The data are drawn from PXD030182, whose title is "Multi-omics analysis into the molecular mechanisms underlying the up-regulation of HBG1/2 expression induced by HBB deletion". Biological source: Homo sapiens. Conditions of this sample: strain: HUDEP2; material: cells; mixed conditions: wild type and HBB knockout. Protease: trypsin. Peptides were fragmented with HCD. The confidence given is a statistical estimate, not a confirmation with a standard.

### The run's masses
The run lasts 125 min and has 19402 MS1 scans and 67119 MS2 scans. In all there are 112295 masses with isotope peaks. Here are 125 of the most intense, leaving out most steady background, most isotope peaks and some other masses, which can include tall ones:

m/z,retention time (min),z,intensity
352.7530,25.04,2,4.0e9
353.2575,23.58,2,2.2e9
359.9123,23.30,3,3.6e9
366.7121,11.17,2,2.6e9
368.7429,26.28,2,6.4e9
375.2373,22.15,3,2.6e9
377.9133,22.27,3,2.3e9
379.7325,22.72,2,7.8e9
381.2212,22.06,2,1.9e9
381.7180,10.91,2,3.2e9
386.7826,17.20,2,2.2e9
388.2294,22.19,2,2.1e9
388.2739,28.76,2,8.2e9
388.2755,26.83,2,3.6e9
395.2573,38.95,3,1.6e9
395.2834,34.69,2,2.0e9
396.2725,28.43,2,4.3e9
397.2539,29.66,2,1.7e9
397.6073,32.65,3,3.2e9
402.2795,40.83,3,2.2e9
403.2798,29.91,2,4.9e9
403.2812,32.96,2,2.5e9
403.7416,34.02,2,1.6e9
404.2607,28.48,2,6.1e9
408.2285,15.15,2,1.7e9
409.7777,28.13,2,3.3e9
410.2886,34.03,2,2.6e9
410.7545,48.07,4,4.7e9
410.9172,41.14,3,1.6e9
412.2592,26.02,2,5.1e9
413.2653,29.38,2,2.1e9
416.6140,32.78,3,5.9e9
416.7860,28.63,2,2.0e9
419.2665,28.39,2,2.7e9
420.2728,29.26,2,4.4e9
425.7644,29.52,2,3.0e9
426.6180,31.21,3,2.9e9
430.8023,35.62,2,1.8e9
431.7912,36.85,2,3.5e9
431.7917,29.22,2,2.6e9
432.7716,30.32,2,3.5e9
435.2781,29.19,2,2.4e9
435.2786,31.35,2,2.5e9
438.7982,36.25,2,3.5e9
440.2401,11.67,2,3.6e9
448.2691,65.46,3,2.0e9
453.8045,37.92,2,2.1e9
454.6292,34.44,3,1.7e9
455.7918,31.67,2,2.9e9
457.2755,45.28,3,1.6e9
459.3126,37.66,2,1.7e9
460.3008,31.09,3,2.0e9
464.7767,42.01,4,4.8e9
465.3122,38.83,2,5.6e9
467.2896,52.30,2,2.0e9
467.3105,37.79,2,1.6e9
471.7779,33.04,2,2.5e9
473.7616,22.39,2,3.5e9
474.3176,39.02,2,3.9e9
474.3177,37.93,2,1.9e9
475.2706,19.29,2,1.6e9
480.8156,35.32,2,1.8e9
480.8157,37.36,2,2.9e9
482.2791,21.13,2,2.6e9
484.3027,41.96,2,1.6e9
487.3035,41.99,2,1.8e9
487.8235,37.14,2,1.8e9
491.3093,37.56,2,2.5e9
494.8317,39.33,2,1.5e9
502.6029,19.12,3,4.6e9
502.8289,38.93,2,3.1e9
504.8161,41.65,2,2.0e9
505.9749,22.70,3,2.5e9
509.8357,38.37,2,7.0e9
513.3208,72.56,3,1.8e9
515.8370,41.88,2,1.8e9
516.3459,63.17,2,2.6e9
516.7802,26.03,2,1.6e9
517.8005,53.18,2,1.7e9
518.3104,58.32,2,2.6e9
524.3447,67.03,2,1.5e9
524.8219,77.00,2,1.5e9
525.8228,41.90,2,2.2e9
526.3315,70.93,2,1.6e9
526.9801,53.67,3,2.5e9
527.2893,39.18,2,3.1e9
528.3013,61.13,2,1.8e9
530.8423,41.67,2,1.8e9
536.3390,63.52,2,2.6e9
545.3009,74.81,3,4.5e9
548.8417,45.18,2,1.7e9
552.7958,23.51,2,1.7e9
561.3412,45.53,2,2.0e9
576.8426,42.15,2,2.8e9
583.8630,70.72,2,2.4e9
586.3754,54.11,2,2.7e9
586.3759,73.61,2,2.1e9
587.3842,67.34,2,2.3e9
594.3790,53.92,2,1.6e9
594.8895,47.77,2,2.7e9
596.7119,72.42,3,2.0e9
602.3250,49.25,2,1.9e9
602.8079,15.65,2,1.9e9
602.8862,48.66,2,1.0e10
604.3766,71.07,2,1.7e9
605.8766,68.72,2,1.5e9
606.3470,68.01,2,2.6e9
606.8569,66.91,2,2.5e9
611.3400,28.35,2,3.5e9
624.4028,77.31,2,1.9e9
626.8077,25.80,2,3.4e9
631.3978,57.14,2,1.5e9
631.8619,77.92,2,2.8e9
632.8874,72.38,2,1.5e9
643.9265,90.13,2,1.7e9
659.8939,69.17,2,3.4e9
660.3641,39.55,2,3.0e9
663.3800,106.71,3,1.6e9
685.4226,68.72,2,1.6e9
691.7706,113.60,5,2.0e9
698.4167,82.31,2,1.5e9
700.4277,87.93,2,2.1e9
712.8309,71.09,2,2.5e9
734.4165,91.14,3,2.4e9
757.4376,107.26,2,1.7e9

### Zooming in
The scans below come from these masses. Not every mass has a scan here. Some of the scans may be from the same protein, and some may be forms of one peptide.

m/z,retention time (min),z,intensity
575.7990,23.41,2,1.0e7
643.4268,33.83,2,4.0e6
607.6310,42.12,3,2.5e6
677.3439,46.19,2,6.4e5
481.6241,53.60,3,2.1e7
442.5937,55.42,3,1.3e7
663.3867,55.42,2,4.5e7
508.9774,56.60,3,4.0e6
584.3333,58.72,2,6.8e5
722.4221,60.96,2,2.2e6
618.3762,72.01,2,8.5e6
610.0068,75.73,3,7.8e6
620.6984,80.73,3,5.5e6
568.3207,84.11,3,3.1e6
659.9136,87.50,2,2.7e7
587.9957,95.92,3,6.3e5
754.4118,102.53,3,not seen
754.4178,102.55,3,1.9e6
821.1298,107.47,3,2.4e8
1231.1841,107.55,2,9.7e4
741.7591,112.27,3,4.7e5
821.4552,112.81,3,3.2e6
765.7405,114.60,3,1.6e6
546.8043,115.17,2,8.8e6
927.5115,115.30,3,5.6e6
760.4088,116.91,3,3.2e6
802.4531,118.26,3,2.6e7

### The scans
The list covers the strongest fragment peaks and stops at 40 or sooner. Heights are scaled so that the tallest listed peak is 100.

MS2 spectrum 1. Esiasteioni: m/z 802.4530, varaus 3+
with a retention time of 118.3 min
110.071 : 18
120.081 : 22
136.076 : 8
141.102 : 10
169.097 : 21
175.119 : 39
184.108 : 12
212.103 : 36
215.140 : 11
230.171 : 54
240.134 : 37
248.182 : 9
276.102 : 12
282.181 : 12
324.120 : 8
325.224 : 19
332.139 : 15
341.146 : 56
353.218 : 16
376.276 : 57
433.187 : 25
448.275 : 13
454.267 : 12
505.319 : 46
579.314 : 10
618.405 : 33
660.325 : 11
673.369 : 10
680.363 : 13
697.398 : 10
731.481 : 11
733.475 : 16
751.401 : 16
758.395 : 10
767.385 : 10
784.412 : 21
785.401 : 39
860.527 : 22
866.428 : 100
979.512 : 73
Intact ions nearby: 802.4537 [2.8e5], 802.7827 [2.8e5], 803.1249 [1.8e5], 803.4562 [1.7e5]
Interpreted peaks: 376.276 is y1 +K[TMT6plex]; 505.319 is y2 +E; 618.405 is y3 +L; 731.481 is y4 +L; 860.527 is y5 +E; 448.275 is b2 +[TMT6plex]-AF; 579.314 is b3 +M; 680.363 is b4 +T; 751.401 is b5 +A; 866.428 is b6 +D; 979.512 is b7 +L; 184.108 is internal PN-CO; 212.103 is internal PN; 341.146 is internal PNE; 120.081 is Imm-F; 230.171 is whole tag
Best match: [TMT6plex]-AFMTADLPNELIELLEK[TMT6plex], near certain
Source protein: Clathrin heavy chain 1 (CLTC, Q00610) (or a close relative)

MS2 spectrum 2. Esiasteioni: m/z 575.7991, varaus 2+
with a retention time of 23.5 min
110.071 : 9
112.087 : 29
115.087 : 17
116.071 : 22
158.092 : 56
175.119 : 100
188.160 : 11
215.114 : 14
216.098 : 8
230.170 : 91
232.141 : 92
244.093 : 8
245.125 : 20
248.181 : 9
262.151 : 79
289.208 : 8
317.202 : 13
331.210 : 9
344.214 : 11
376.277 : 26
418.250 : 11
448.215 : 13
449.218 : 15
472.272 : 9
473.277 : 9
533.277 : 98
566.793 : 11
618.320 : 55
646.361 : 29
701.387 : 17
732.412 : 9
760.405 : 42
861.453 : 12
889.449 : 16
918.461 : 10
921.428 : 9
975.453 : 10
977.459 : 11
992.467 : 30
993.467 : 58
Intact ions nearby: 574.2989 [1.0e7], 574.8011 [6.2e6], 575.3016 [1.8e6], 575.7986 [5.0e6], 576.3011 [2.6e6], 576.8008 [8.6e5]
Interpreted peaks: 175.119 is y1 +R; 262.151 is y2 +S; 618.320 is y5 +LNE; 317.202 is b1 +[TMT6plex]-S; 418.250 is b2 +T; 533.277 is b3 +D; 646.361 is b4 +L; 760.405 is b5 +N; 889.449 is b6 +E; 158.092 is y1-NH3; 245.125 is y2-NH3; 289.208 is a1; 732.412 is a5; 861.453 is a6; 566.793 is precursor-H2O 2+; 216.098 is internal NE-CO; 244.093 is internal NE; 112.087 is Imm-R-NH3; 230.170 is whole tag
Best match: [TMT6plex]-STDLNESR, near certain
Source protein: Patatin-like phospholipase domain-containing protein 6 (PNPLA6, Q8IY17)

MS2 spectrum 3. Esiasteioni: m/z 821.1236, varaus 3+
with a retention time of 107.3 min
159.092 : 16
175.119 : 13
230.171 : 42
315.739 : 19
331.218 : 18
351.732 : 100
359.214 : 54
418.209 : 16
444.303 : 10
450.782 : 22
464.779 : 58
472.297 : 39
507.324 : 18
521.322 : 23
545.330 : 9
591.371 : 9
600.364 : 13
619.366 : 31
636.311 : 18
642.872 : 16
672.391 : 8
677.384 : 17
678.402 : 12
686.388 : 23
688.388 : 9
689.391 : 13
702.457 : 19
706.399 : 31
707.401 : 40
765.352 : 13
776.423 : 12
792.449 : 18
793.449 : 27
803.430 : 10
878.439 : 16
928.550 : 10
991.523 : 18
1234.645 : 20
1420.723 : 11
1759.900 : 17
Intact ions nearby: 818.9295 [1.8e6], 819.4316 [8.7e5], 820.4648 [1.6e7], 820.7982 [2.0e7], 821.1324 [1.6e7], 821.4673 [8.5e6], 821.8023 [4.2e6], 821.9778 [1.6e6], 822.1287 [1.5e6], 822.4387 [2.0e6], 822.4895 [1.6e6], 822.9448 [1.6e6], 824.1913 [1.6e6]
Interpreted peaks: 175.119 is y1 +R; 636.311 is y5; 765.352 is y6 +E; 878.439 is y7 +L; 991.523 is y8 +L; 1234.645 is y11 +GSV; 1420.723 is y12 +W; 1759.900 is y15 +PEL; 702.457 is b2 +[TMT6plex]-K[TMT6plex]D; 351.732 is b2 2+; 928.550 is b4 +PE; 464.779 is b4 2+; 521.322 is b5 2+ +L; 642.872 is b7 2+ +WG; 686.388 is b8 2+ +S; 418.209 is y3-NH3; 677.384 is b8-H2O 2+; 159.092 is Imm-W; 230.171 is whole tag
Best match: [TMT6plex]-K[TMT6plex]DPELWGSVLLESNPYR, near certain
Source protein: Clathrin heavy chain 1 (CLTC, Q00610)

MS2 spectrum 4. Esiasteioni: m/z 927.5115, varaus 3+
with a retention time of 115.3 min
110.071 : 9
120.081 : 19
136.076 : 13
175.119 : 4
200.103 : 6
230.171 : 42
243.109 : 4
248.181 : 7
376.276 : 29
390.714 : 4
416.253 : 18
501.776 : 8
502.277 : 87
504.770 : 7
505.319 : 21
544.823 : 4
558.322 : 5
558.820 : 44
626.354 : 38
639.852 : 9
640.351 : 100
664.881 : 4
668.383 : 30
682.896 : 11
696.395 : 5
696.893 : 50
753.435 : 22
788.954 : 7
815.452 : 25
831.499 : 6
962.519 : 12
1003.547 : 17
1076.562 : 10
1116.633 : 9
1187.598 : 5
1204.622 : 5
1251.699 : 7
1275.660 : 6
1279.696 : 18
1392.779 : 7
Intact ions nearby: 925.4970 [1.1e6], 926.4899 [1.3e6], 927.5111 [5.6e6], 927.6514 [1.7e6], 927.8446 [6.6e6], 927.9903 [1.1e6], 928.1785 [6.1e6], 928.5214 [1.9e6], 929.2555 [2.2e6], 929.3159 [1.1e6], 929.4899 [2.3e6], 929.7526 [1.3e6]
Interpreted peaks: 376.276 is y1 +K[TMT6plex]; 505.319 is y2 +E; 668.383 is y3 +Y; 815.452 is y4 +F; 962.519 is y5 +F; 1076.562 is y6 +N; 1204.622 is y7 +Q; 1275.660 is y8 +A; 831.499 is b3 +[TMT6plex]-EK[TMT6plex]D; 416.253 is b3 2+; 1003.547 is b5 +GD; 502.277 is b5 2+; 1116.633 is b6 +L; 558.820 is b6 2+; 1279.696 is b7 +Y; 640.351 is b7 2+; 1392.779 is b8 +I; 696.893 is b8 2+; 753.435 is b9 2+ +L; 788.954 is b10 2+ +A; 1187.598 is y7-NH3; 1251.699 is a7; 200.103 is internal AQ; 243.109 is internal QN; 120.081 is Imm-F; 136.076 is Imm-Y; 230.171 is whole tag
Best match: [TMT6plex]-EK[TMT6plex]DGDLYILAQNFFYEK[TMT6plex], near certain
Source protein: Heparan sulfate 2-O-sulfotransferase 1 (HS2ST1, Q7LGA3)

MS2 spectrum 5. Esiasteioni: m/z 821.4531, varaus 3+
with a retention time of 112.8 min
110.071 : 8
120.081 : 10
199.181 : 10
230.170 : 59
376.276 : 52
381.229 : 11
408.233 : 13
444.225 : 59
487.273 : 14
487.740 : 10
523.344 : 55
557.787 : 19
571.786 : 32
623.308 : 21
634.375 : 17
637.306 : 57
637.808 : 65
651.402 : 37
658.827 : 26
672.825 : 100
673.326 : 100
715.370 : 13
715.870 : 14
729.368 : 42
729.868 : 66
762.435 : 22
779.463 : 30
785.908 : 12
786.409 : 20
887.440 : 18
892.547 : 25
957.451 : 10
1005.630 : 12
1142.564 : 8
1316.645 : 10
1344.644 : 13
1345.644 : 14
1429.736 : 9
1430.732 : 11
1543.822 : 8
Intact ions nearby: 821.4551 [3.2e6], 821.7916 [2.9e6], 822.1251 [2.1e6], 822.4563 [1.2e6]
Interpreted peaks: 376.276 is y1 +K[TMT6plex]; 523.344 is y2 +F; 651.402 is y3 +Q; 779.463 is y4 +Q; 892.547 is y5 +L; 1005.630 is y6 +L; 487.273 is b3 +[TMT6plex]-AAD; 887.440 is b6 +RED; 444.225 is b6 2+; 487.740 is b7 2+ +S; 1142.564 is b9 +PA; 571.786 is b9 2+; 637.306 is b10 2+ +M; 1344.644 is b11 +A; 672.825 is b11 2+; 729.368 is b12 2+ +L; 785.908 is b13 2+ +L; 634.375 is y3-NH3; 762.435 is y4-NH3; 957.451 is b7-NH3; 1316.645 is a11; 120.081 is Imm-F; 230.170 is whole tag; 637.808 is b10 2+ M+1; 673.326 is b11 2+ M+1; 729.868 is b12 2+ M+1; 786.409 is b13 2+ M+1; 1345.644 is b11 M+1
Best match: [TMT6plex]-AADREDSPAMALLLQQFK[TMT6plex], near certain
Source protein: Mediator of RNA polymerase II transcription subunit 14 (MED14, O60244)

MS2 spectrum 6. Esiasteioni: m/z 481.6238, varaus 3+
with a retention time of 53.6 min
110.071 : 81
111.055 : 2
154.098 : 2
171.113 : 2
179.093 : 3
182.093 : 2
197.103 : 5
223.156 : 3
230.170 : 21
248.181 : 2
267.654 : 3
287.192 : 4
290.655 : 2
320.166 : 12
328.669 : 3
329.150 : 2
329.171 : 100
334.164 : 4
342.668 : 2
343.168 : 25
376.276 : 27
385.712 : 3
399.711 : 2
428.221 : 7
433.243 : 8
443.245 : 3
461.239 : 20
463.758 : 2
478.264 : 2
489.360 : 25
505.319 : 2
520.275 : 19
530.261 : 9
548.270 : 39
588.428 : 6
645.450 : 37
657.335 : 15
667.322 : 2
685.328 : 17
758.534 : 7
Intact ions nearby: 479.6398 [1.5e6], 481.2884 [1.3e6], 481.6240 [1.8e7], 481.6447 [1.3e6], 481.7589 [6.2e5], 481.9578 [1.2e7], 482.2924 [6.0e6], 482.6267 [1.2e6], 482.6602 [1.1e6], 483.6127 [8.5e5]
Interpreted peaks: 376.276 is y1 +K[+229.1629]; 489.360 is y2 +L; 588.428 is y3 +V; 645.450 is y4 +G; 758.534 is y5 +I; 287.192 is b1 +[+229.1629]-G; 461.239 is b2 +C[+71.0371]; 548.270 is b3 +S; 685.328 is b4 +H; 343.168 is b4 2+; 399.711 is b5 2+ +I; 428.221 is b6 2+ +G; 530.261 is b3-H2O; 667.322 is b4-H2O; 334.164 is b4-H2O 2+; 433.243 is a2; 520.275 is a3; 657.335 is a4; 171.113 is internal IG; 110.071 is Imm-H; 230.170 is whole tag
Best match: [+229.1629]-GC[+71.0371]SHIGVLK[+229.1629], very likely
Source protein: Patatin-like phospholipase domain-containing protein 6 (PNPLA6, Q8IY17)

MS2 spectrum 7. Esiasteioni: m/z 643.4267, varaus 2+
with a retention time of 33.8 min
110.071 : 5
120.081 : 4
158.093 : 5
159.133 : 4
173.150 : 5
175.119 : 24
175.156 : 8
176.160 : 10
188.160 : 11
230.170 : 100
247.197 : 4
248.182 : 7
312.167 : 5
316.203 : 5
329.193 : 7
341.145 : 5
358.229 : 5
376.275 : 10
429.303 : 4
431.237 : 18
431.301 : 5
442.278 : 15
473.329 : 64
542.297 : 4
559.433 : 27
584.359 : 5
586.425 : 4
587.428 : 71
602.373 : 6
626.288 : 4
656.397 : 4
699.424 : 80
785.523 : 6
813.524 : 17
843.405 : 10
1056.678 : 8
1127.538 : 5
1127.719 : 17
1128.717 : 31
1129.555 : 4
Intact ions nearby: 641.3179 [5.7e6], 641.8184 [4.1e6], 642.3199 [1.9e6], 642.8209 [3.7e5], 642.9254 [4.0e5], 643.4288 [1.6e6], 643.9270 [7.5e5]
Interpreted peaks: none
Best match: not identified

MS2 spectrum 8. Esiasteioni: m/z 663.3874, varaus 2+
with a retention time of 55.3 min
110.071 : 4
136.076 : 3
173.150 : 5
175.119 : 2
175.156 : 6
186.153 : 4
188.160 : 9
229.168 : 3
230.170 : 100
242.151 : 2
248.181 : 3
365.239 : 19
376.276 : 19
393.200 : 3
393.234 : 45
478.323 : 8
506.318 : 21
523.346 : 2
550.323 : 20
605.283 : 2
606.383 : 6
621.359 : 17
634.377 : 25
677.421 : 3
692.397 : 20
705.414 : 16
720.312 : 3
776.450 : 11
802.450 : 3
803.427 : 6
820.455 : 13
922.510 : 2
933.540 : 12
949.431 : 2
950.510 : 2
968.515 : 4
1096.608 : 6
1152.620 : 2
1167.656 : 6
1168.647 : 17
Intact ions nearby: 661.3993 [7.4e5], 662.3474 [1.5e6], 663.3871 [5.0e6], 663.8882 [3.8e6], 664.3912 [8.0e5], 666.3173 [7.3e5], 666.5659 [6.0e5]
Interpreted peaks: 376.276 is y1 +K[+229.1629]; 550.323 is y2 +C[+71.0371]; 621.359 is y3 +A; 692.397 is y4 +A; 820.455 is y5 +Q; 933.540 is y6 +I; 393.234 is b1 +[+229.1629]-Y; 506.318 is b2 +I; 634.377 is b3 +Q; 705.414 is b4 +A; 776.450 is b5 +A; 803.427 is y5-NH3; 365.239 is a1; 478.323 is a2; 606.383 is a3; 677.421 is a4; 242.151 is internal IQ; 136.076 is Imm-Y; 230.170 is whole tag
Best match: [+229.1629]-YIQAAC[+71.0371]K[+229.1629], very likely
Source protein: Clathrin heavy chain 1 (CLTC, Q00610) (or a close relative)

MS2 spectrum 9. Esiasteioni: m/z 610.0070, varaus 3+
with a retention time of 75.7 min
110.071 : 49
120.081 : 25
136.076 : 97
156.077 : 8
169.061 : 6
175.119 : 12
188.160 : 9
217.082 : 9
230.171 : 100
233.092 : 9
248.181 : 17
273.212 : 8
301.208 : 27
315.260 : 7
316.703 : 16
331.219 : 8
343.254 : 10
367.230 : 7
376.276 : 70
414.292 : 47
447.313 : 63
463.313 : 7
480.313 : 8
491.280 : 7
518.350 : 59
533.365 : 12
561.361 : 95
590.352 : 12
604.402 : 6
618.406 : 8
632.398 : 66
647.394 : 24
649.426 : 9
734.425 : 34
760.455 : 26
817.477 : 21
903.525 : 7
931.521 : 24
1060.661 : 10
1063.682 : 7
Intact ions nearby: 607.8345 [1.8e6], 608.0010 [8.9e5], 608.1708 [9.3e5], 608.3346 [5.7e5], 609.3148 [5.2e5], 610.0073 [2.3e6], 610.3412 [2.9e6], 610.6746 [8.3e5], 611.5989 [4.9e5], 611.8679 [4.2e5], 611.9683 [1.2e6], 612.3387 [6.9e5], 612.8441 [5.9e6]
Interpreted peaks: 376.276 is y1 +K[TMT6plex]; 447.313 is y2 +A; 518.350 is y3 +A; 647.394 is y4 +E; 734.425 is y5 +S; 301.208 is b1 +[TMT6plex]-A; 414.292 is b2 +L; 561.361 is b3 +F; 632.398 is b4 +A; 760.455 is b5 +Q; 817.477 is b6 +G; 931.521 is b7 +N; 273.212 is a1; 533.365 is a3; 604.402 is a4; 903.525 is a7; 217.082 is internal SE; 120.081 is Imm-F; 136.076 is Imm-Y; 230.171 is whole tag
Best match: [TMT6plex]-ALFAQGNYSEAAK[TMT6plex], near certain
Source protein: Clathrin heavy chain 1 (CLTC, Q00610)

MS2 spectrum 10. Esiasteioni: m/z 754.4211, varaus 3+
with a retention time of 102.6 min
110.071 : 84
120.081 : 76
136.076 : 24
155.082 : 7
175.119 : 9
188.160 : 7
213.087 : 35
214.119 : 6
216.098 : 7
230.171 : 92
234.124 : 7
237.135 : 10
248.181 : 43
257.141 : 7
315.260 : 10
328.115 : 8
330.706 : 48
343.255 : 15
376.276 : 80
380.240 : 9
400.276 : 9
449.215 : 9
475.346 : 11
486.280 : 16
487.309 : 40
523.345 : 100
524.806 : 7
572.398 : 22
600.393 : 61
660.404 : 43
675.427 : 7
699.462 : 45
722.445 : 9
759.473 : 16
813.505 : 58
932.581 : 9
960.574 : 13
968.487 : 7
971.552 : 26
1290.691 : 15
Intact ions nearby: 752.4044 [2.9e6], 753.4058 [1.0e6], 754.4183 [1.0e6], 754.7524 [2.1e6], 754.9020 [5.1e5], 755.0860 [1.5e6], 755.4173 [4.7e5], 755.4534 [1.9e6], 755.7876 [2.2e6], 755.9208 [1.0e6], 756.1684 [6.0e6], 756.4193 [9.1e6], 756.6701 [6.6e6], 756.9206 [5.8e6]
Interpreted peaks: 376.276 is y1 +K[TMT6plex]; 523.345 is y2 +F; 660.404 is y3 +H; 330.706 is y3 2+; 759.473 is y4 +V; 380.240 is y4 2+; 971.552 is y6 +PD; 486.280 is y6 2+; 343.255 is b1 +[TMT6plex]-L; 400.276 is b2 +G; 487.309 is b3 +S; 600.393 is b4 +I; 699.462 is b5 +V; 813.505 is b6 +N; 960.574 is b7 +F; 1290.691 is b10 +SQD; 315.260 is a1; 572.398 is a4; 932.581 is a7; 213.087 is internal DP; 214.119 is internal VN; 216.098 is internal SQ; 237.135 is internal VH; 328.115 is internal DPD; 449.215 is internal PDVH; 110.071 is Imm-H; 120.081 is Imm-F; 230.171 is whole tag
Best match: [TMT6plex]-LGSIVNFSQDPDVHFK[TMT6plex], very likely
Source protein: Clathrin heavy chain 1 (CLTC, Q00610)

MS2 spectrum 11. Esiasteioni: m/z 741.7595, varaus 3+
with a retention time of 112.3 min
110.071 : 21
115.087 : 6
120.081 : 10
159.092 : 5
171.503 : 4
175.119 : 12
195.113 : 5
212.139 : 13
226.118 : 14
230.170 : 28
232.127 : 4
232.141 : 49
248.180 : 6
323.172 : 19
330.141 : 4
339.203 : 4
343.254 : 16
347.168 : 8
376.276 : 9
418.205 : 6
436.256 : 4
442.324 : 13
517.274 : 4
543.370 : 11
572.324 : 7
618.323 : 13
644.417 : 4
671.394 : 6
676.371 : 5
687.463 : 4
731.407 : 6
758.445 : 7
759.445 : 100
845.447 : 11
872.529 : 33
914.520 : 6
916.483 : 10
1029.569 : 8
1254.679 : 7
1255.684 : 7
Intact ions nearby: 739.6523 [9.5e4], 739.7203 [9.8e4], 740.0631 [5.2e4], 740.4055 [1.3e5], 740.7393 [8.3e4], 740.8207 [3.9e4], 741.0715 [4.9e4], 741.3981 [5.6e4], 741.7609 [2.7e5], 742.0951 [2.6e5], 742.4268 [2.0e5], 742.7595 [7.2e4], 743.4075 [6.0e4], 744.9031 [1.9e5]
Interpreted peaks: 175.119 is y1 +R; 232.141 is y2 +G; 347.168 is y3 +N[Deamidated]; 418.205 is y4 +A; 517.274 is y5 +V; 618.323 is y6 +T; 731.407 is y7 +L; 845.447 is y8 +N; 916.483 is y9 +A; 1029.569 is y10 +L; 1254.679 is y12 +PQ; 676.371 is y13 2+ +P; 343.254 is b1 +[TMT6plex]-L; 442.324 is b2 +V; 543.370 is b3 +T; 644.417 is b4 +T; 759.445 is b5 +D; 872.529 is b6 +L; 330.141 is y3-NH3; 195.113 is internal PP; 226.118 is internal PQ; 323.172 is internal PPQ; 339.203 is internal PQL; 436.256 is internal LPPQ; 230.170 is whole tag; 1255.684 is y12 M+1
Best match: [TMT6plex]-LVTTDLPPQLANLTVAN[Deamidated]GR, near certain
Source protein: Mediator of RNA polymerase II transcription subunit 14 (MED14, O60244)

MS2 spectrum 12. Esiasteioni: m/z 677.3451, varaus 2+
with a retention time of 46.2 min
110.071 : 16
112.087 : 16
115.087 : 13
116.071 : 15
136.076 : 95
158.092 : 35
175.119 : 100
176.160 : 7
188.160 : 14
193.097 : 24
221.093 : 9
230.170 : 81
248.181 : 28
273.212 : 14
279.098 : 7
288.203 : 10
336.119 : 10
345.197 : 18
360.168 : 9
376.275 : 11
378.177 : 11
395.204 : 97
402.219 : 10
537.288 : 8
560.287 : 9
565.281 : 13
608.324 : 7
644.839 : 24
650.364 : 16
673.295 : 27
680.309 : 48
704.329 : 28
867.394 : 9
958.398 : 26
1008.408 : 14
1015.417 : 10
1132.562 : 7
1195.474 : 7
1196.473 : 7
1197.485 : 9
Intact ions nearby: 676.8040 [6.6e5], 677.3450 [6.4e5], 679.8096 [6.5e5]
Interpreted peaks: 175.119 is y1 +R; 288.203 is y2 +L; 650.364 is y5 +YQA; 704.329 is b4; 867.394 is b5 +Y; 158.092 is y1-NH3; 112.087 is Imm-R-NH3; 136.076 is Imm-Y; 230.170 is whole tag
Best match: [TMT6plex]-TEEDYQALR, near certain
Source protein: Clathrin heavy chain 1 (CLTC, Q00610)

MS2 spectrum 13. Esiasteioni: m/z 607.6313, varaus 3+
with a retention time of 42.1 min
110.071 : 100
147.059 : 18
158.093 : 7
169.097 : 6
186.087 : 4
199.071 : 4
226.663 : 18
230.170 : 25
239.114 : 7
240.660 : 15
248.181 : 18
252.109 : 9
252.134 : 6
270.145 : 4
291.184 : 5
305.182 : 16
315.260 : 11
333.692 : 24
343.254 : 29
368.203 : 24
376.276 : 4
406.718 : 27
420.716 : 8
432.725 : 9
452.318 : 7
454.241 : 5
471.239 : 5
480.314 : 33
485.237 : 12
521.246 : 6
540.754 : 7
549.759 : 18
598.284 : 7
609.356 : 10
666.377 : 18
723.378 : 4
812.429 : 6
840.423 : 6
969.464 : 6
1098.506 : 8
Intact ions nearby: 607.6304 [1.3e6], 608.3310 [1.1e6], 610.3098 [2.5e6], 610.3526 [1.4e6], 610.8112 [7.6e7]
Interpreted peaks: 454.241 is y4; 723.378 is y7 +PAT; 343.254 is b1 +[+229.1629]-I; 480.314 is b2 +H; 240.660 is b2 2+; 609.356 is b3 +E; 305.182 is b3 2+; 666.377 is b4 +G; 333.692 is b4 2+; 840.423 is b5 +C[+71.0371]; 420.716 is b5 2+; 969.464 is b6 +E; 485.237 is b6 2+; 1098.506 is b7 +E; 549.759 is b7 2+; 598.284 is b8 2+ +P; 540.754 is b7-H2O 2+; 315.260 is a1; 452.318 is a2; 812.429 is a5; 158.093 is internal NA-CO; 169.097 is internal PA; 186.087 is internal NA; 239.114 is internal TH; 252.109 is internal HN; 252.134 is internal PAT-H2O; 270.145 is internal PAT; 521.246 is internal PATHN; 110.071 is Imm-H; 230.170 is whole tag
Best match: [+229.1629]-IHEGC[+71.0371]EEPATHNAL, very likely
Source protein: Clathrin heavy chain 1 (CLTC, Q00610)

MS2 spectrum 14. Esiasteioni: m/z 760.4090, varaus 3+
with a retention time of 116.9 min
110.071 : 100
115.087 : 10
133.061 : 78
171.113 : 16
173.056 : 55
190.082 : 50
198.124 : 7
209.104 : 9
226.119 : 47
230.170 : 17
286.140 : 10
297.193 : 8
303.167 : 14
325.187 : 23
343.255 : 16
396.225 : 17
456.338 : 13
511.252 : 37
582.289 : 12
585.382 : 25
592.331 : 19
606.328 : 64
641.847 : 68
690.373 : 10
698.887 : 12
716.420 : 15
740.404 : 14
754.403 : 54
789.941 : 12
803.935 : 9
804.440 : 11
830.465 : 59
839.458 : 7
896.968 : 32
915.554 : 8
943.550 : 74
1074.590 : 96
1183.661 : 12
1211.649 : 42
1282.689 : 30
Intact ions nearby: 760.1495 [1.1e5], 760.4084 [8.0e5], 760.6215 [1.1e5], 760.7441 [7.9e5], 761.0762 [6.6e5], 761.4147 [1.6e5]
Interpreted peaks: 133.061 is y1 +N; 190.082 is y2 +G; 303.167 is y3 +L; 343.255 is b1 +[TMT6plex]-L; 456.338 is b2 +L; 585.382 is b3 +E; 716.420 is b4 +M; 830.465 is b5 +N; 943.550 is b6 +L; 1074.590 is b7 +M; 1211.649 is b8 +H; 606.328 is b8 2+; 1282.689 is b9 +A; 641.847 is b9 2+; 690.373 is b10 2+ +P; 754.403 is b11 2+ +Q; 803.935 is b12 2+ +V; 839.458 is b13 2+ +A; 896.968 is b14 2+ +D; 173.056 is y2-NH3; 286.140 is y3-NH3; 915.554 is a6; 1183.661 is a8; 171.113 is internal VA; 198.124 is internal PQ-CO; 209.104 is internal HA; 226.119 is internal PQ; 325.187 is internal PQV; 396.225 is internal APQV; 511.252 is internal PQVAD; 582.289 is internal PQVADA; 110.071 is Imm-H; 230.170 is whole tag; 804.440 is b12 2+ M+1
Best match: [TMT6plex]-LLEMNLMHAPQVADAILGN, near certain
Source protein: Clathrin heavy chain 1 (CLTC, Q00610)

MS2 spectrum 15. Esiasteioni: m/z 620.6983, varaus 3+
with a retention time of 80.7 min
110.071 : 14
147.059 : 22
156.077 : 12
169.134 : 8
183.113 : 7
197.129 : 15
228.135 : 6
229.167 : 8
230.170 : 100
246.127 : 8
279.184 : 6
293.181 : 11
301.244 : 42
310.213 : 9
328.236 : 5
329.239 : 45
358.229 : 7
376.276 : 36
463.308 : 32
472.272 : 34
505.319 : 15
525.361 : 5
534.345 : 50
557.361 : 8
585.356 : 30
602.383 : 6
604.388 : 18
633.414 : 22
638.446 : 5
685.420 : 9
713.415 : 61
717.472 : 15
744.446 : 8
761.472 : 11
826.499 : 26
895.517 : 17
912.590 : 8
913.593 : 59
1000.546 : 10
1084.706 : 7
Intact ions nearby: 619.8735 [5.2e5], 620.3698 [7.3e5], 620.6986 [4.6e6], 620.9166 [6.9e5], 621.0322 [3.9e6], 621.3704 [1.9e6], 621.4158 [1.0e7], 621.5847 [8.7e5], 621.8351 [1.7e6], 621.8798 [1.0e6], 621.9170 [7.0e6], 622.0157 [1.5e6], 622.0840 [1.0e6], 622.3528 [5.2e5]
Interpreted peaks: 376.276 is y1 +K[+229.1629]; 463.308 is y2 +S; 534.345 is y3 +A; 633.414 is y4 +V; 761.472 is y5 +Q; 358.229 is b1 +[+229.1629]-Q; 472.272 is b2 +N; 585.356 is b3 +L; 713.415 is b4 +Q; 826.499 is b5 +I; 1000.546 is b6 +C[+71.0371]; 744.446 is y5-NH3; 557.361 is a3; 685.420 is a4; 228.135 is internal NL; 230.170 is whole tag
Best match: [+229.1629]-QNLQIC[+71.0371]VQVASK[+229.1629], toss-up or [+229.1629]-QNLQLC[+71.0371]VQVASK[+229.1629], long shot
Source protein: Clathrin heavy chain 1 (CLTC, Q00610) (or a close relative)
Probable second peptide in the scan: [TMT6plex]-VPVIVEK[TMT6plex], 2+, precursor 621.42. Ions: 505.319 is y2; 525.361 is b3; 604.388 is y3; 638.446 is b4; 717.472 is y4; 913.593 is y6

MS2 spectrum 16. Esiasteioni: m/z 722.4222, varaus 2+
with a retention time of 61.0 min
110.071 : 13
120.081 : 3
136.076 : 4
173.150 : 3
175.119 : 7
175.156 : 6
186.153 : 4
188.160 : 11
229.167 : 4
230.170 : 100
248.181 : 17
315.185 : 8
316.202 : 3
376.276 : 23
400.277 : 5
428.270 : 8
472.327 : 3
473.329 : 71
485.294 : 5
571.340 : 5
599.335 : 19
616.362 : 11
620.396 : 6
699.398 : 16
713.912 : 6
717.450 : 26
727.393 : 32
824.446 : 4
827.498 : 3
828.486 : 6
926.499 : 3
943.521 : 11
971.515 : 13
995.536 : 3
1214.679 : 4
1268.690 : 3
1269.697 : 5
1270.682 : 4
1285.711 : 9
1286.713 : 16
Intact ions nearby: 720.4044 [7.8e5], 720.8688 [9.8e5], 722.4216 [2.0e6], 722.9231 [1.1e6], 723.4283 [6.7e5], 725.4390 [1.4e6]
Interpreted peaks: 376.276 is y1 +K[TMT6plex]; 473.329 is y2 +P; 620.396 is y3 +F; 717.450 is y4 +P; 428.270 is b2 +[TMT6plex]-PT; 485.294 is b3 +G; 599.335 is b4 +N; 727.393 is b5 +Q; 824.446 is b6 +P; 971.515 is b7 +F; 828.486 is y5-NH3; 400.277 is a2; 571.340 is a4; 699.398 is a5; 943.521 is a7; 713.912 is precursor-NH3 2+; 120.081 is Imm-F; 230.170 is whole tag
Best match: [TMT6plex]-PTGNQPFPK[TMT6plex], near certain
Source protein: Clathrin heavy chain 1 (CLTC, Q00610)

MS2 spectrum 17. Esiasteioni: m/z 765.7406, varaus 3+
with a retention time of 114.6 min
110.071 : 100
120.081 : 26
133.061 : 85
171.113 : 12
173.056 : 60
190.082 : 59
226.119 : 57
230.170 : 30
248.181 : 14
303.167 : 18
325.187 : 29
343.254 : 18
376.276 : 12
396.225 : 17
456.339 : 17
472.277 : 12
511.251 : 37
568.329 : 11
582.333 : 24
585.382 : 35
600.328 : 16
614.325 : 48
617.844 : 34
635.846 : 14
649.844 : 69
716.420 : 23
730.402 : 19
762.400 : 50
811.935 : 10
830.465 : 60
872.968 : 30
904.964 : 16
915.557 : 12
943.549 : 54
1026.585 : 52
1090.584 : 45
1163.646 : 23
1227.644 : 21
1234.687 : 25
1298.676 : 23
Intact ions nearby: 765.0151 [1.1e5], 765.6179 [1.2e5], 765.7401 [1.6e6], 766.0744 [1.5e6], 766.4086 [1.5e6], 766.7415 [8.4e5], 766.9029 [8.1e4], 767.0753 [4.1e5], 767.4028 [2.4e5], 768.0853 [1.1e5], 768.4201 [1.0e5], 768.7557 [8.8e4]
Compared with scan 14, this peptide measures about 15.99 Da heavier. The peaks in common include scan 14's b2, b3, b4, b5, b6, y1, y2 and y3. Moved by the same mass, divided by the ion's charge: scan 14's b7 to 1090.584, b8 to 1227.644, b8 2+ to 614.325, b9 to 1298.676, b9 2+ to 649.844.
Interpreted peaks: 133.061 is y1 +N; 190.082 is y2 +G; 303.167 is y3 +L; 343.254 is b1 +[TMT6plex]-L; 456.339 is b2 +L; 585.382 is b3 +E; 716.420 is b4 +M; 830.465 is b5 +N; 943.549 is b6 +L; 1090.584 is b7 +M[Oxidation]; 1227.644 is b8 +H; 614.325 is b8 2+; 1298.676 is b9 +A; 649.844 is b9 2+; 762.400 is b11 2+ +PQ; 811.935 is b12 2+ +V; 904.964 is b14 2+ +AD; 173.056 is y2-NH3; 1026.585 is b7-CH4SO; 1163.646 is b8-CH4SO; 1234.687 is b9-CH4SO; 915.557 is a6; 171.113 is internal VA; 226.119 is internal PQ; 325.187 is internal PQV; 396.225 is internal APQV; 511.251 is internal PQVAD; 110.071 is Imm-H; 230.170 is whole tag
Best match: [TMT6plex]-LLEMNLM[Oxidation]HAPQVADAILGN, near certain
Source protein: Clathrin heavy chain 1 (CLTC, Q00610)

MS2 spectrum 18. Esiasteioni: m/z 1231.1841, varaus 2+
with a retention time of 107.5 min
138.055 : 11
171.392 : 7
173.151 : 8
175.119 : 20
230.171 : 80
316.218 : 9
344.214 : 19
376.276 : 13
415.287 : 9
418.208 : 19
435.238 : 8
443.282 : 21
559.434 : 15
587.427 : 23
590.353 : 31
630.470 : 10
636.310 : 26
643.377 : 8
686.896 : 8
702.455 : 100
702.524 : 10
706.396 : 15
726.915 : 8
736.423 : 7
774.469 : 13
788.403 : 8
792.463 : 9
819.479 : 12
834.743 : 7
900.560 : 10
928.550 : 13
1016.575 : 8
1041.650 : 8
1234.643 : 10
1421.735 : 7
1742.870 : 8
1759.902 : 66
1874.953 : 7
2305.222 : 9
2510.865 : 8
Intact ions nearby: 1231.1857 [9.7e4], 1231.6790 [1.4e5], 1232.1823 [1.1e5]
The same neutral mass as scan 3, in a different charge state and at about the same time. Shared peaks include scan 3's b2, b4, y1, y5, y11 and y15.
Interpreted peaks: 175.119 is y1 +R; 435.238 is y3 +PY; 636.310 is y5 +SN; 1234.643 is y11; 1759.902 is y15; 587.427 is b1 +[TMT6plex]-K[TMT6plex]; 702.455 is b2 +D; 928.550 is b4 +PE; 792.463 is b10 2+; 418.208 is y3-NH3; 1742.870 is y15-NH3; 726.915 is b9-H2O 2+; 559.434 is a1; 900.560 is a4; 230.171 is whole tag
Best match: [TMT6plex]-K[TMT6plex]DPELWGSVLLESNPYR, near certain
Source protein: Clathrin heavy chain 1 (CLTC, Q00610)
Probable second peptide in the scan: [TMT6plex]-NVFIAQNVASLQELGGSEK[TMT6plex], 2+, precursor 1231.69. Ions: 376.276 is y1; 443.282 is b2; 590.353 is b3; 706.396 is y5; 774.469 is b5; 819.479 is y6; 1016.575 is b7

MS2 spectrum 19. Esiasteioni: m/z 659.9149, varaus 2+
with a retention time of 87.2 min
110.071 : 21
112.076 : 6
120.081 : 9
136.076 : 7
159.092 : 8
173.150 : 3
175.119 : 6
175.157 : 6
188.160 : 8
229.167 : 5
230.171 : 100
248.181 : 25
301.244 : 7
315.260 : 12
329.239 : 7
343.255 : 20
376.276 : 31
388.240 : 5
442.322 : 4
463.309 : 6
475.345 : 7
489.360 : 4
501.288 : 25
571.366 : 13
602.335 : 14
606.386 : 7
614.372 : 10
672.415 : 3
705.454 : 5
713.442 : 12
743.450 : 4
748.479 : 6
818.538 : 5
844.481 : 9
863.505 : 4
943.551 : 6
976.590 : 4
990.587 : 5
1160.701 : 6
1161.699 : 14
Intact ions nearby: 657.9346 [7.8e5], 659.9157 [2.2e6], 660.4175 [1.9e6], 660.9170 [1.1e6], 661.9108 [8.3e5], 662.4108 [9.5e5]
Interpreted peaks: 376.276 is y1 +K[TMT6plex]; 475.345 is y2 +V; 606.386 is y3 +M; 705.454 is y4 +V; 818.538 is y5 +I; 990.587 is y7 +GD; 329.239 is b1 +[TMT6plex]-V; 501.288 is b3 +GD; 614.372 is b4 +I; 713.442 is b5 +V; 844.481 is b6 +M; 943.551 is b7 +V; 301.244 is a1; 230.171 is whole tag
Best match: [TMT6plex]-VGDIVMVK[TMT6plex], near certain
Source protein: Phospholipid-transporting ATPase IH (ATP11A, P98196)
Probable second peptide in the scan: [TMT6plex]-ILDTALSK[TMT6plex], 2+, precursor 659.92. Ions: 463.309 is y2; 571.366 is b3; 672.415 is b4; 743.450 is b5; 748.479 is y5; 863.505 is y6; 976.590 is y7

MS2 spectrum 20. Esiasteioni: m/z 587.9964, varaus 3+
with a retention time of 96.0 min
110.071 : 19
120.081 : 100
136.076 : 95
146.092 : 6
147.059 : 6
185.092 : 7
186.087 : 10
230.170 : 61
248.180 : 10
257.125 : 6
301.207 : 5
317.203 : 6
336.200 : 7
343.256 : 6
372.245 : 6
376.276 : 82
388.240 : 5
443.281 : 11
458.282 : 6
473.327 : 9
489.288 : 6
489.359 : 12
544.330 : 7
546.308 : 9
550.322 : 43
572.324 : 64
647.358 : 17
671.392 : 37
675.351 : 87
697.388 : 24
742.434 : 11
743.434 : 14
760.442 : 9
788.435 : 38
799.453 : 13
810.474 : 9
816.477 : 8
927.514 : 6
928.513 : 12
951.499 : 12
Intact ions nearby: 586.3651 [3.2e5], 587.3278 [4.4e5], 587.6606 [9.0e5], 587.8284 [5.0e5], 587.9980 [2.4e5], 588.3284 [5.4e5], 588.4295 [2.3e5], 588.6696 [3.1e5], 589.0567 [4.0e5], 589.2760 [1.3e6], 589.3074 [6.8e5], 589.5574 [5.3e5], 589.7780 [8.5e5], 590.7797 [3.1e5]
Interpreted peaks: 376.276 is y1 +K[+229.1629]; 550.322 is y2 +C[+71.0371]; 697.388 is y3 +F; 810.474 is y4 +L; 317.203 is b1 +[+229.1629]-S; 388.240 is b2 +A; 489.288 is b3 +T; 546.308 is b4 +G; 675.351 is b5 +E; 788.435 is b6 +I; 951.499 is b7 +Y; 647.358 is a5; 760.442 is a6; 120.081 is Imm-F; 136.076 is Imm-Y; 230.170 is whole tag
Best match: [+229.1629]-SATGEIYLFC[+71.0371]K[+229.1629] at M+1, very likely
Source protein: Phospholipid-transporting ATPase IH (ATP11A, P98196)

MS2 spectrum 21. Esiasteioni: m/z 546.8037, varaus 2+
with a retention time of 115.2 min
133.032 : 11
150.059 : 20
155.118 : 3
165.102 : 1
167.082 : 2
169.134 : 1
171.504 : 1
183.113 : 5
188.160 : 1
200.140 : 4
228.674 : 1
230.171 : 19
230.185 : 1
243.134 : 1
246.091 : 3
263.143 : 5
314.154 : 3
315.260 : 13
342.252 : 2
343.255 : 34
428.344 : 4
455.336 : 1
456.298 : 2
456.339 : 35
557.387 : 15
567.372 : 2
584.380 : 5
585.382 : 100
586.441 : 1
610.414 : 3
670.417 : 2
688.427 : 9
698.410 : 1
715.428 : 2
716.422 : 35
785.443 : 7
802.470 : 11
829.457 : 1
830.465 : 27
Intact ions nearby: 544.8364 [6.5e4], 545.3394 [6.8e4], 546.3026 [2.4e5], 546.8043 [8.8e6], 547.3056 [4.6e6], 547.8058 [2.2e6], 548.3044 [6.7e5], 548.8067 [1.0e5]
Compared with scan 14, this peptide measures about 1186.61 Da lighter. Shared peaks include scan 14's b1, b2, b3, b4 and b5.
Interpreted peaks: 150.059 is y1 +M; 263.143 is y2 +L; 343.255 is b1 +[TMT6plex]-L; 456.339 is b2 +L; 585.382 is b3 +E; 716.422 is b4 +M; 830.465 is b5 +N; 567.372 is b3-H2O; 698.410 is b4-H2O; 315.260 is a1; 428.344 is a2; 557.387 is a3; 688.427 is a4; 802.470 is a5; 243.134 is internal LE; 246.091 is internal MN; 230.171 is whole tag
Best match: [TMT6plex]-LLEMNLM, near certain
Source protein: Clathrin heavy chain 1 (CLTC, Q00610)

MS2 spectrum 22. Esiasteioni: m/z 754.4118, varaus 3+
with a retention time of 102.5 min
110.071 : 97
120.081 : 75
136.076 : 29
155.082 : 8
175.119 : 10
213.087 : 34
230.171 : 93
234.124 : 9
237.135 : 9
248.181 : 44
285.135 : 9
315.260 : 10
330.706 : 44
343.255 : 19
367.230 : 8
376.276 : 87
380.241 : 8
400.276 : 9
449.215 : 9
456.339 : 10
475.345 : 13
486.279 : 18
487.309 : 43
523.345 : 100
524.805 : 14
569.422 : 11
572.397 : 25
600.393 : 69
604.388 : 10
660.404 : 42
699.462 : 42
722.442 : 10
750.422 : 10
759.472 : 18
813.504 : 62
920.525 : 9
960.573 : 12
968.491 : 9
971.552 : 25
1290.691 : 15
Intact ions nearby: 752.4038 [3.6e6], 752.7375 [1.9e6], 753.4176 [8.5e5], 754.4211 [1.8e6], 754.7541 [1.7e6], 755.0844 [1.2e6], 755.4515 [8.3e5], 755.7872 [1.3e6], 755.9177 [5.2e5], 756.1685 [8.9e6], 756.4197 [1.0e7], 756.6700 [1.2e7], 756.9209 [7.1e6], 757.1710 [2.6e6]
The same precursor as scan 10 and at about the same time. Recurring here: scan 10's y1, y2, y3, y3 2+, y4, y4 2+, y6 and y6 2+.
Interpreted peaks: 376.276 is y1 +K[TMT6plex]; 523.345 is y2 +F; 660.404 is y3 +H; 330.706 is y3 2+; 759.472 is y4 +V; 380.241 is y4 2+; 971.552 is y6 +PD; 486.279 is y6 2+; 343.255 is b1 +[TMT6plex]-L; 400.276 is b2 +G; 487.309 is b3 +S; 600.393 is b4 +I; 699.462 is b5 +V; 813.504 is b6 +N; 960.573 is b7 +F; 1290.691 is b10 +SQD; 315.260 is a1; 572.397 is a4; 213.087 is internal DP; 237.135 is internal VH; 285.135 is internal HF; 449.215 is internal PDVH; 110.071 is Imm-H; 120.081 is Imm-F; 230.171 is whole tag
Best match: [TMT6plex]-LGSIVNFSQDPDVHFK[TMT6plex], very likely
Source protein: Clathrin heavy chain 1 (CLTC, Q00610)

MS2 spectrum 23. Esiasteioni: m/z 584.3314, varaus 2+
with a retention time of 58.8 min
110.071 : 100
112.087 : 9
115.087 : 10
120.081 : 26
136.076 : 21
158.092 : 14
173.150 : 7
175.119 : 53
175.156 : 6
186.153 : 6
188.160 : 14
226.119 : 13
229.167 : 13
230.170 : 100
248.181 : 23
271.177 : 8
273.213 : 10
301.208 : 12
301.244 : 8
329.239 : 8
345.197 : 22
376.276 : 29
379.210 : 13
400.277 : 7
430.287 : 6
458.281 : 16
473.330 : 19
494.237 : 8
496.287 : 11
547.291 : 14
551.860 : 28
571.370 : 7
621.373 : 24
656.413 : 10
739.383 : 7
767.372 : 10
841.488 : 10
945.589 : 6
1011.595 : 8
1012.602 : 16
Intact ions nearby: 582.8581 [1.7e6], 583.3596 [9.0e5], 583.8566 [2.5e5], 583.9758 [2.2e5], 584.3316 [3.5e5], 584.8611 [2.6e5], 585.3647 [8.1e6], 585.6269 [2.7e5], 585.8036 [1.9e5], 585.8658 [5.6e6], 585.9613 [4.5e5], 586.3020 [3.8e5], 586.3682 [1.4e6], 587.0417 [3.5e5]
Interpreted peaks: 175.119 is y1 +R; 621.373 is y5; 547.291 is b3 +[TMT6plex]-TTD; 767.372 is b5 +GY; 158.092 is y1-NH3; 271.177 is y2-NH3; 739.383 is a5; 112.087 is Imm-R-NH3; 136.076 is Imm-Y; 230.170 is whole tag
Best match: [TMT6plex]-TTDGYLLR, toss-up
Source protein: Small ribosomal subunit protein eS1 (RPS3A, P61247), if the peptide is right

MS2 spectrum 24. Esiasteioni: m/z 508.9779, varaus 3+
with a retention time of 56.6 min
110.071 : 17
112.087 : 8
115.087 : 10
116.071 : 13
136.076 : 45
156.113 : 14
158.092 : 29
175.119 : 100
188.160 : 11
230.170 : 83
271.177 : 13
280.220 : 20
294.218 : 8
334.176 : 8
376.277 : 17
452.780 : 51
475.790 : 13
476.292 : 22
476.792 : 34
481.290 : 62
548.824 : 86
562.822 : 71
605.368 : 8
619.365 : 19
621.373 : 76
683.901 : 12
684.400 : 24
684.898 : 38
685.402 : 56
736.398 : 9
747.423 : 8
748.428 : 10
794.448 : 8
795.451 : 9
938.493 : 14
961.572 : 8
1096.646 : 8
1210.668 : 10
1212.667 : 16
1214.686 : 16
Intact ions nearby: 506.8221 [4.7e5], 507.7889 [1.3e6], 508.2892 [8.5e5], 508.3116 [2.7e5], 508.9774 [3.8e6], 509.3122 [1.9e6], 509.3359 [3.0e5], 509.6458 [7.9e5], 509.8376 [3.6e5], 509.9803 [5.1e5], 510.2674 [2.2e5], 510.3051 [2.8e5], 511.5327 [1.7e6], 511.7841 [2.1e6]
Interpreted peaks: 175.119 is y1 +R; 621.373 is y5; 736.398 is y6 +D; 938.493 is y8 +TT; 294.218 is b1 2+ +[TMT6plex]-K[TMT6plex]; 452.780 is b4 2+ +TTD; 961.572 is b5 +G; 481.290 is b5 2+; 562.822 is b6 2+ +Y; 619.365 is b7 2+ +L; 158.092 is y1-NH3; 271.177 is y2-NH3; 334.176 is internal GYL; 112.087 is Imm-R-NH3; 136.076 is Imm-Y; 230.170 is whole tag
Best match: [TMT6plex]-K[TMT6plex]TTDGYLLR, near certain
Source protein: Small ribosomal subunit protein eS1 (RPS3A, P61247)

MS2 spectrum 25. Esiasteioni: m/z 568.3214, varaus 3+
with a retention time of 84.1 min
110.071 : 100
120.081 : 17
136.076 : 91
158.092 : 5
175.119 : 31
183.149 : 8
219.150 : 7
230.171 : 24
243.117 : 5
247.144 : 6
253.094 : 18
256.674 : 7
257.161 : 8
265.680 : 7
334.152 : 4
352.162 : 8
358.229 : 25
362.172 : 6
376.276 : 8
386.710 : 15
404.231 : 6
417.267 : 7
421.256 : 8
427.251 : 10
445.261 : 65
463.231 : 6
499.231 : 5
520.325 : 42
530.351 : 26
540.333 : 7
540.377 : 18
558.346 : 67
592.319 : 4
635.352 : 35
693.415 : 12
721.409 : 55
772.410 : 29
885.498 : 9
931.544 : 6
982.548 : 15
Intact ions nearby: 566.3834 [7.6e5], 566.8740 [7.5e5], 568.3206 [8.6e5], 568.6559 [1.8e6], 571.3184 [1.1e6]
Interpreted peaks: 175.119 is y1 +R; 421.256 is y3 +FV; 520.325 is y4 +V; 635.352 is y5 +D; 772.410 is y6 +H; 386.710 is y6 2+; 885.498 is y7 +L; 982.548 is y8 +P; 358.229 is b1 +[TMT6plex]-Q; 445.261 is b2 +S; 558.346 is b3 +I; 721.409 is b4 +Y; 931.544 is b6 +PL; 592.319 is b8 2+ +HD; 158.092 is y1-NH3; 257.161 is y2-NH3; 404.231 is y3-NH3; 427.251 is b2-H2O; 540.333 is b3-H2O; 417.267 is a2; 530.351 is a3; 693.415 is a4; 219.150 is internal VF-CO; 247.144 is internal VF; 253.094 is internal HD; 352.162 is internal HDV; 362.172 is internal DVF; 463.231 is internal PLHD; 499.231 is internal HDVF; 110.071 is Imm-H; 120.081 is Imm-F; 136.076 is Imm-Y; 230.171 is whole tag
Best match: [TMT6plex]-QSIYPLHDVFVR, near certain
Source protein: Small ribosomal subunit protein eS1 (RPS3A, P61247)

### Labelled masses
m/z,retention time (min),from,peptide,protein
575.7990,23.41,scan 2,[TMT6plex]-STDLNESR,PNPLA6
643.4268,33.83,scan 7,not assigned,-
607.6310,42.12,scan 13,[+229.1629]-IHEGC[+71.0371]EEPATHNAL,CLTC
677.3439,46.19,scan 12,[TMT6plex]-TEEDYQALR,CLTC
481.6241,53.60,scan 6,[+229.1629]-GC[+71.0371]SHIGVLK[+229.1629],PNPLA6
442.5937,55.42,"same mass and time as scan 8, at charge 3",[+229.1629]-YIQAAC[+71.0371]K[+229.1629],CLTC (or a close relative)
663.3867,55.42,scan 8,[+229.1629]-YIQAAC[+71.0371]K[+229.1629],CLTC (or a close relative)
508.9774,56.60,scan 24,[TMT6plex]-K[TMT6plex]TTDGYLLR,RPS3A
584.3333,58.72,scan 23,[TMT6plex]-TTDGYLLR (uncertain),"RPS3A, if the peptide is right"
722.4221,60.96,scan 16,[TMT6plex]-PTGNQPFPK[TMT6plex],CLTC
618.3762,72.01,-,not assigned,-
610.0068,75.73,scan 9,[TMT6plex]-ALFAQGNYSEAAK[TMT6plex],CLTC
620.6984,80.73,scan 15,[+229.1629]-QNLQIC[+71.0371]VQVASK[+229.1629] (I or L uncertain),CLTC (or a close relative)
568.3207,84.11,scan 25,[TMT6plex]-QSIYPLHDVFVR,RPS3A
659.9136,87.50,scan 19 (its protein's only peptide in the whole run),[TMT6plex]-VGDIVMVK[TMT6plex],ATP11A (rests on one peptide)
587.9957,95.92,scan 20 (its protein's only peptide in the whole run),[+229.1629]-SATGEIYLFC[+71.0371]K[+229.1629] at M+1,ATP11A (rests on one peptide)
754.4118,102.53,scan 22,[TMT6plex]-LGSIVNFSQDPDVHFK[TMT6plex],CLTC
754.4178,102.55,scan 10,[TMT6plex]-LGSIVNFSQDPDVHFK[TMT6plex],CLTC
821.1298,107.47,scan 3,[TMT6plex]-K[TMT6plex]DPELWGSVLLESNPYR,CLTC
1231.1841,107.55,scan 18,[TMT6plex]-K[TMT6plex]DPELWGSVLLESNPYR,CLTC
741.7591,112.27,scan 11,[TMT6plex]-LVTTDLPPQLANLTVAN[Deamidated]GR,MED14
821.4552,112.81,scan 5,[TMT6plex]-AADREDSPAMALLLQQFK[TMT6plex],MED14
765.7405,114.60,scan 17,[TMT6plex]-LLEMNLM[Oxidation]HAPQVADAILGN,CLTC
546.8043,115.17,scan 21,[TMT6plex]-LLEMNLM,CLTC
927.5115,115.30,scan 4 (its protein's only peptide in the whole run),[TMT6plex]-EK[TMT6plex]DGDLYILAQNFFYEK[TMT6plex],HS2ST1 (rests on one peptide)
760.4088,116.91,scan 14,[TMT6plex]-LLEMNLMHAPQVADAILGN,CLTC
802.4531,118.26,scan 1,[TMT6plex]-AFMTADLPNELIELLEK[TMT6plex],CLTC (or a close relative)

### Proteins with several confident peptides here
- Scans 1, 3, 8, 9, 10, 12, 13, 14, 15, 16, 17, 18, 21 and 22: 11 peptides of Clathrin heavy chain 1 (CLTC, Q00610). These scans cover residues 237-245, 370-382, 584-602, 677-688, 715-737, 866-879, 951-967, 994-1010 and 1473-1481 of its 1675 residues. 3 of the peptides could also come from a close relative.
- Scans 2 and 6: 2 peptides of Patatin-like phospholipase domain-containing protein 6 (PNPLA6, Q8IY17). These scans cover residues 990-998 and 1272-1279 of its 1375 residues.
- Scans 5 and 11: 2 peptides of Mediator of RNA polymerase II transcription subunit 14 (MED14, O60244). These scans cover residues 203-221 and 575-592 of its 1454 residues.
- Scans 19 and 20: 2 peptides of Phospholipid-transporting ATPase IH (ATP11A, P98196). These scans cover residues 148-155 and 566-576 of its 1134 residues.
- Scans 24 and 25: 2 peptides of Small ribosomal subunit protein eS1 (RPS3A, P61247). These scans cover residues 128-136 and 202-213 of its 264 residues. Scan 23 may belong here too.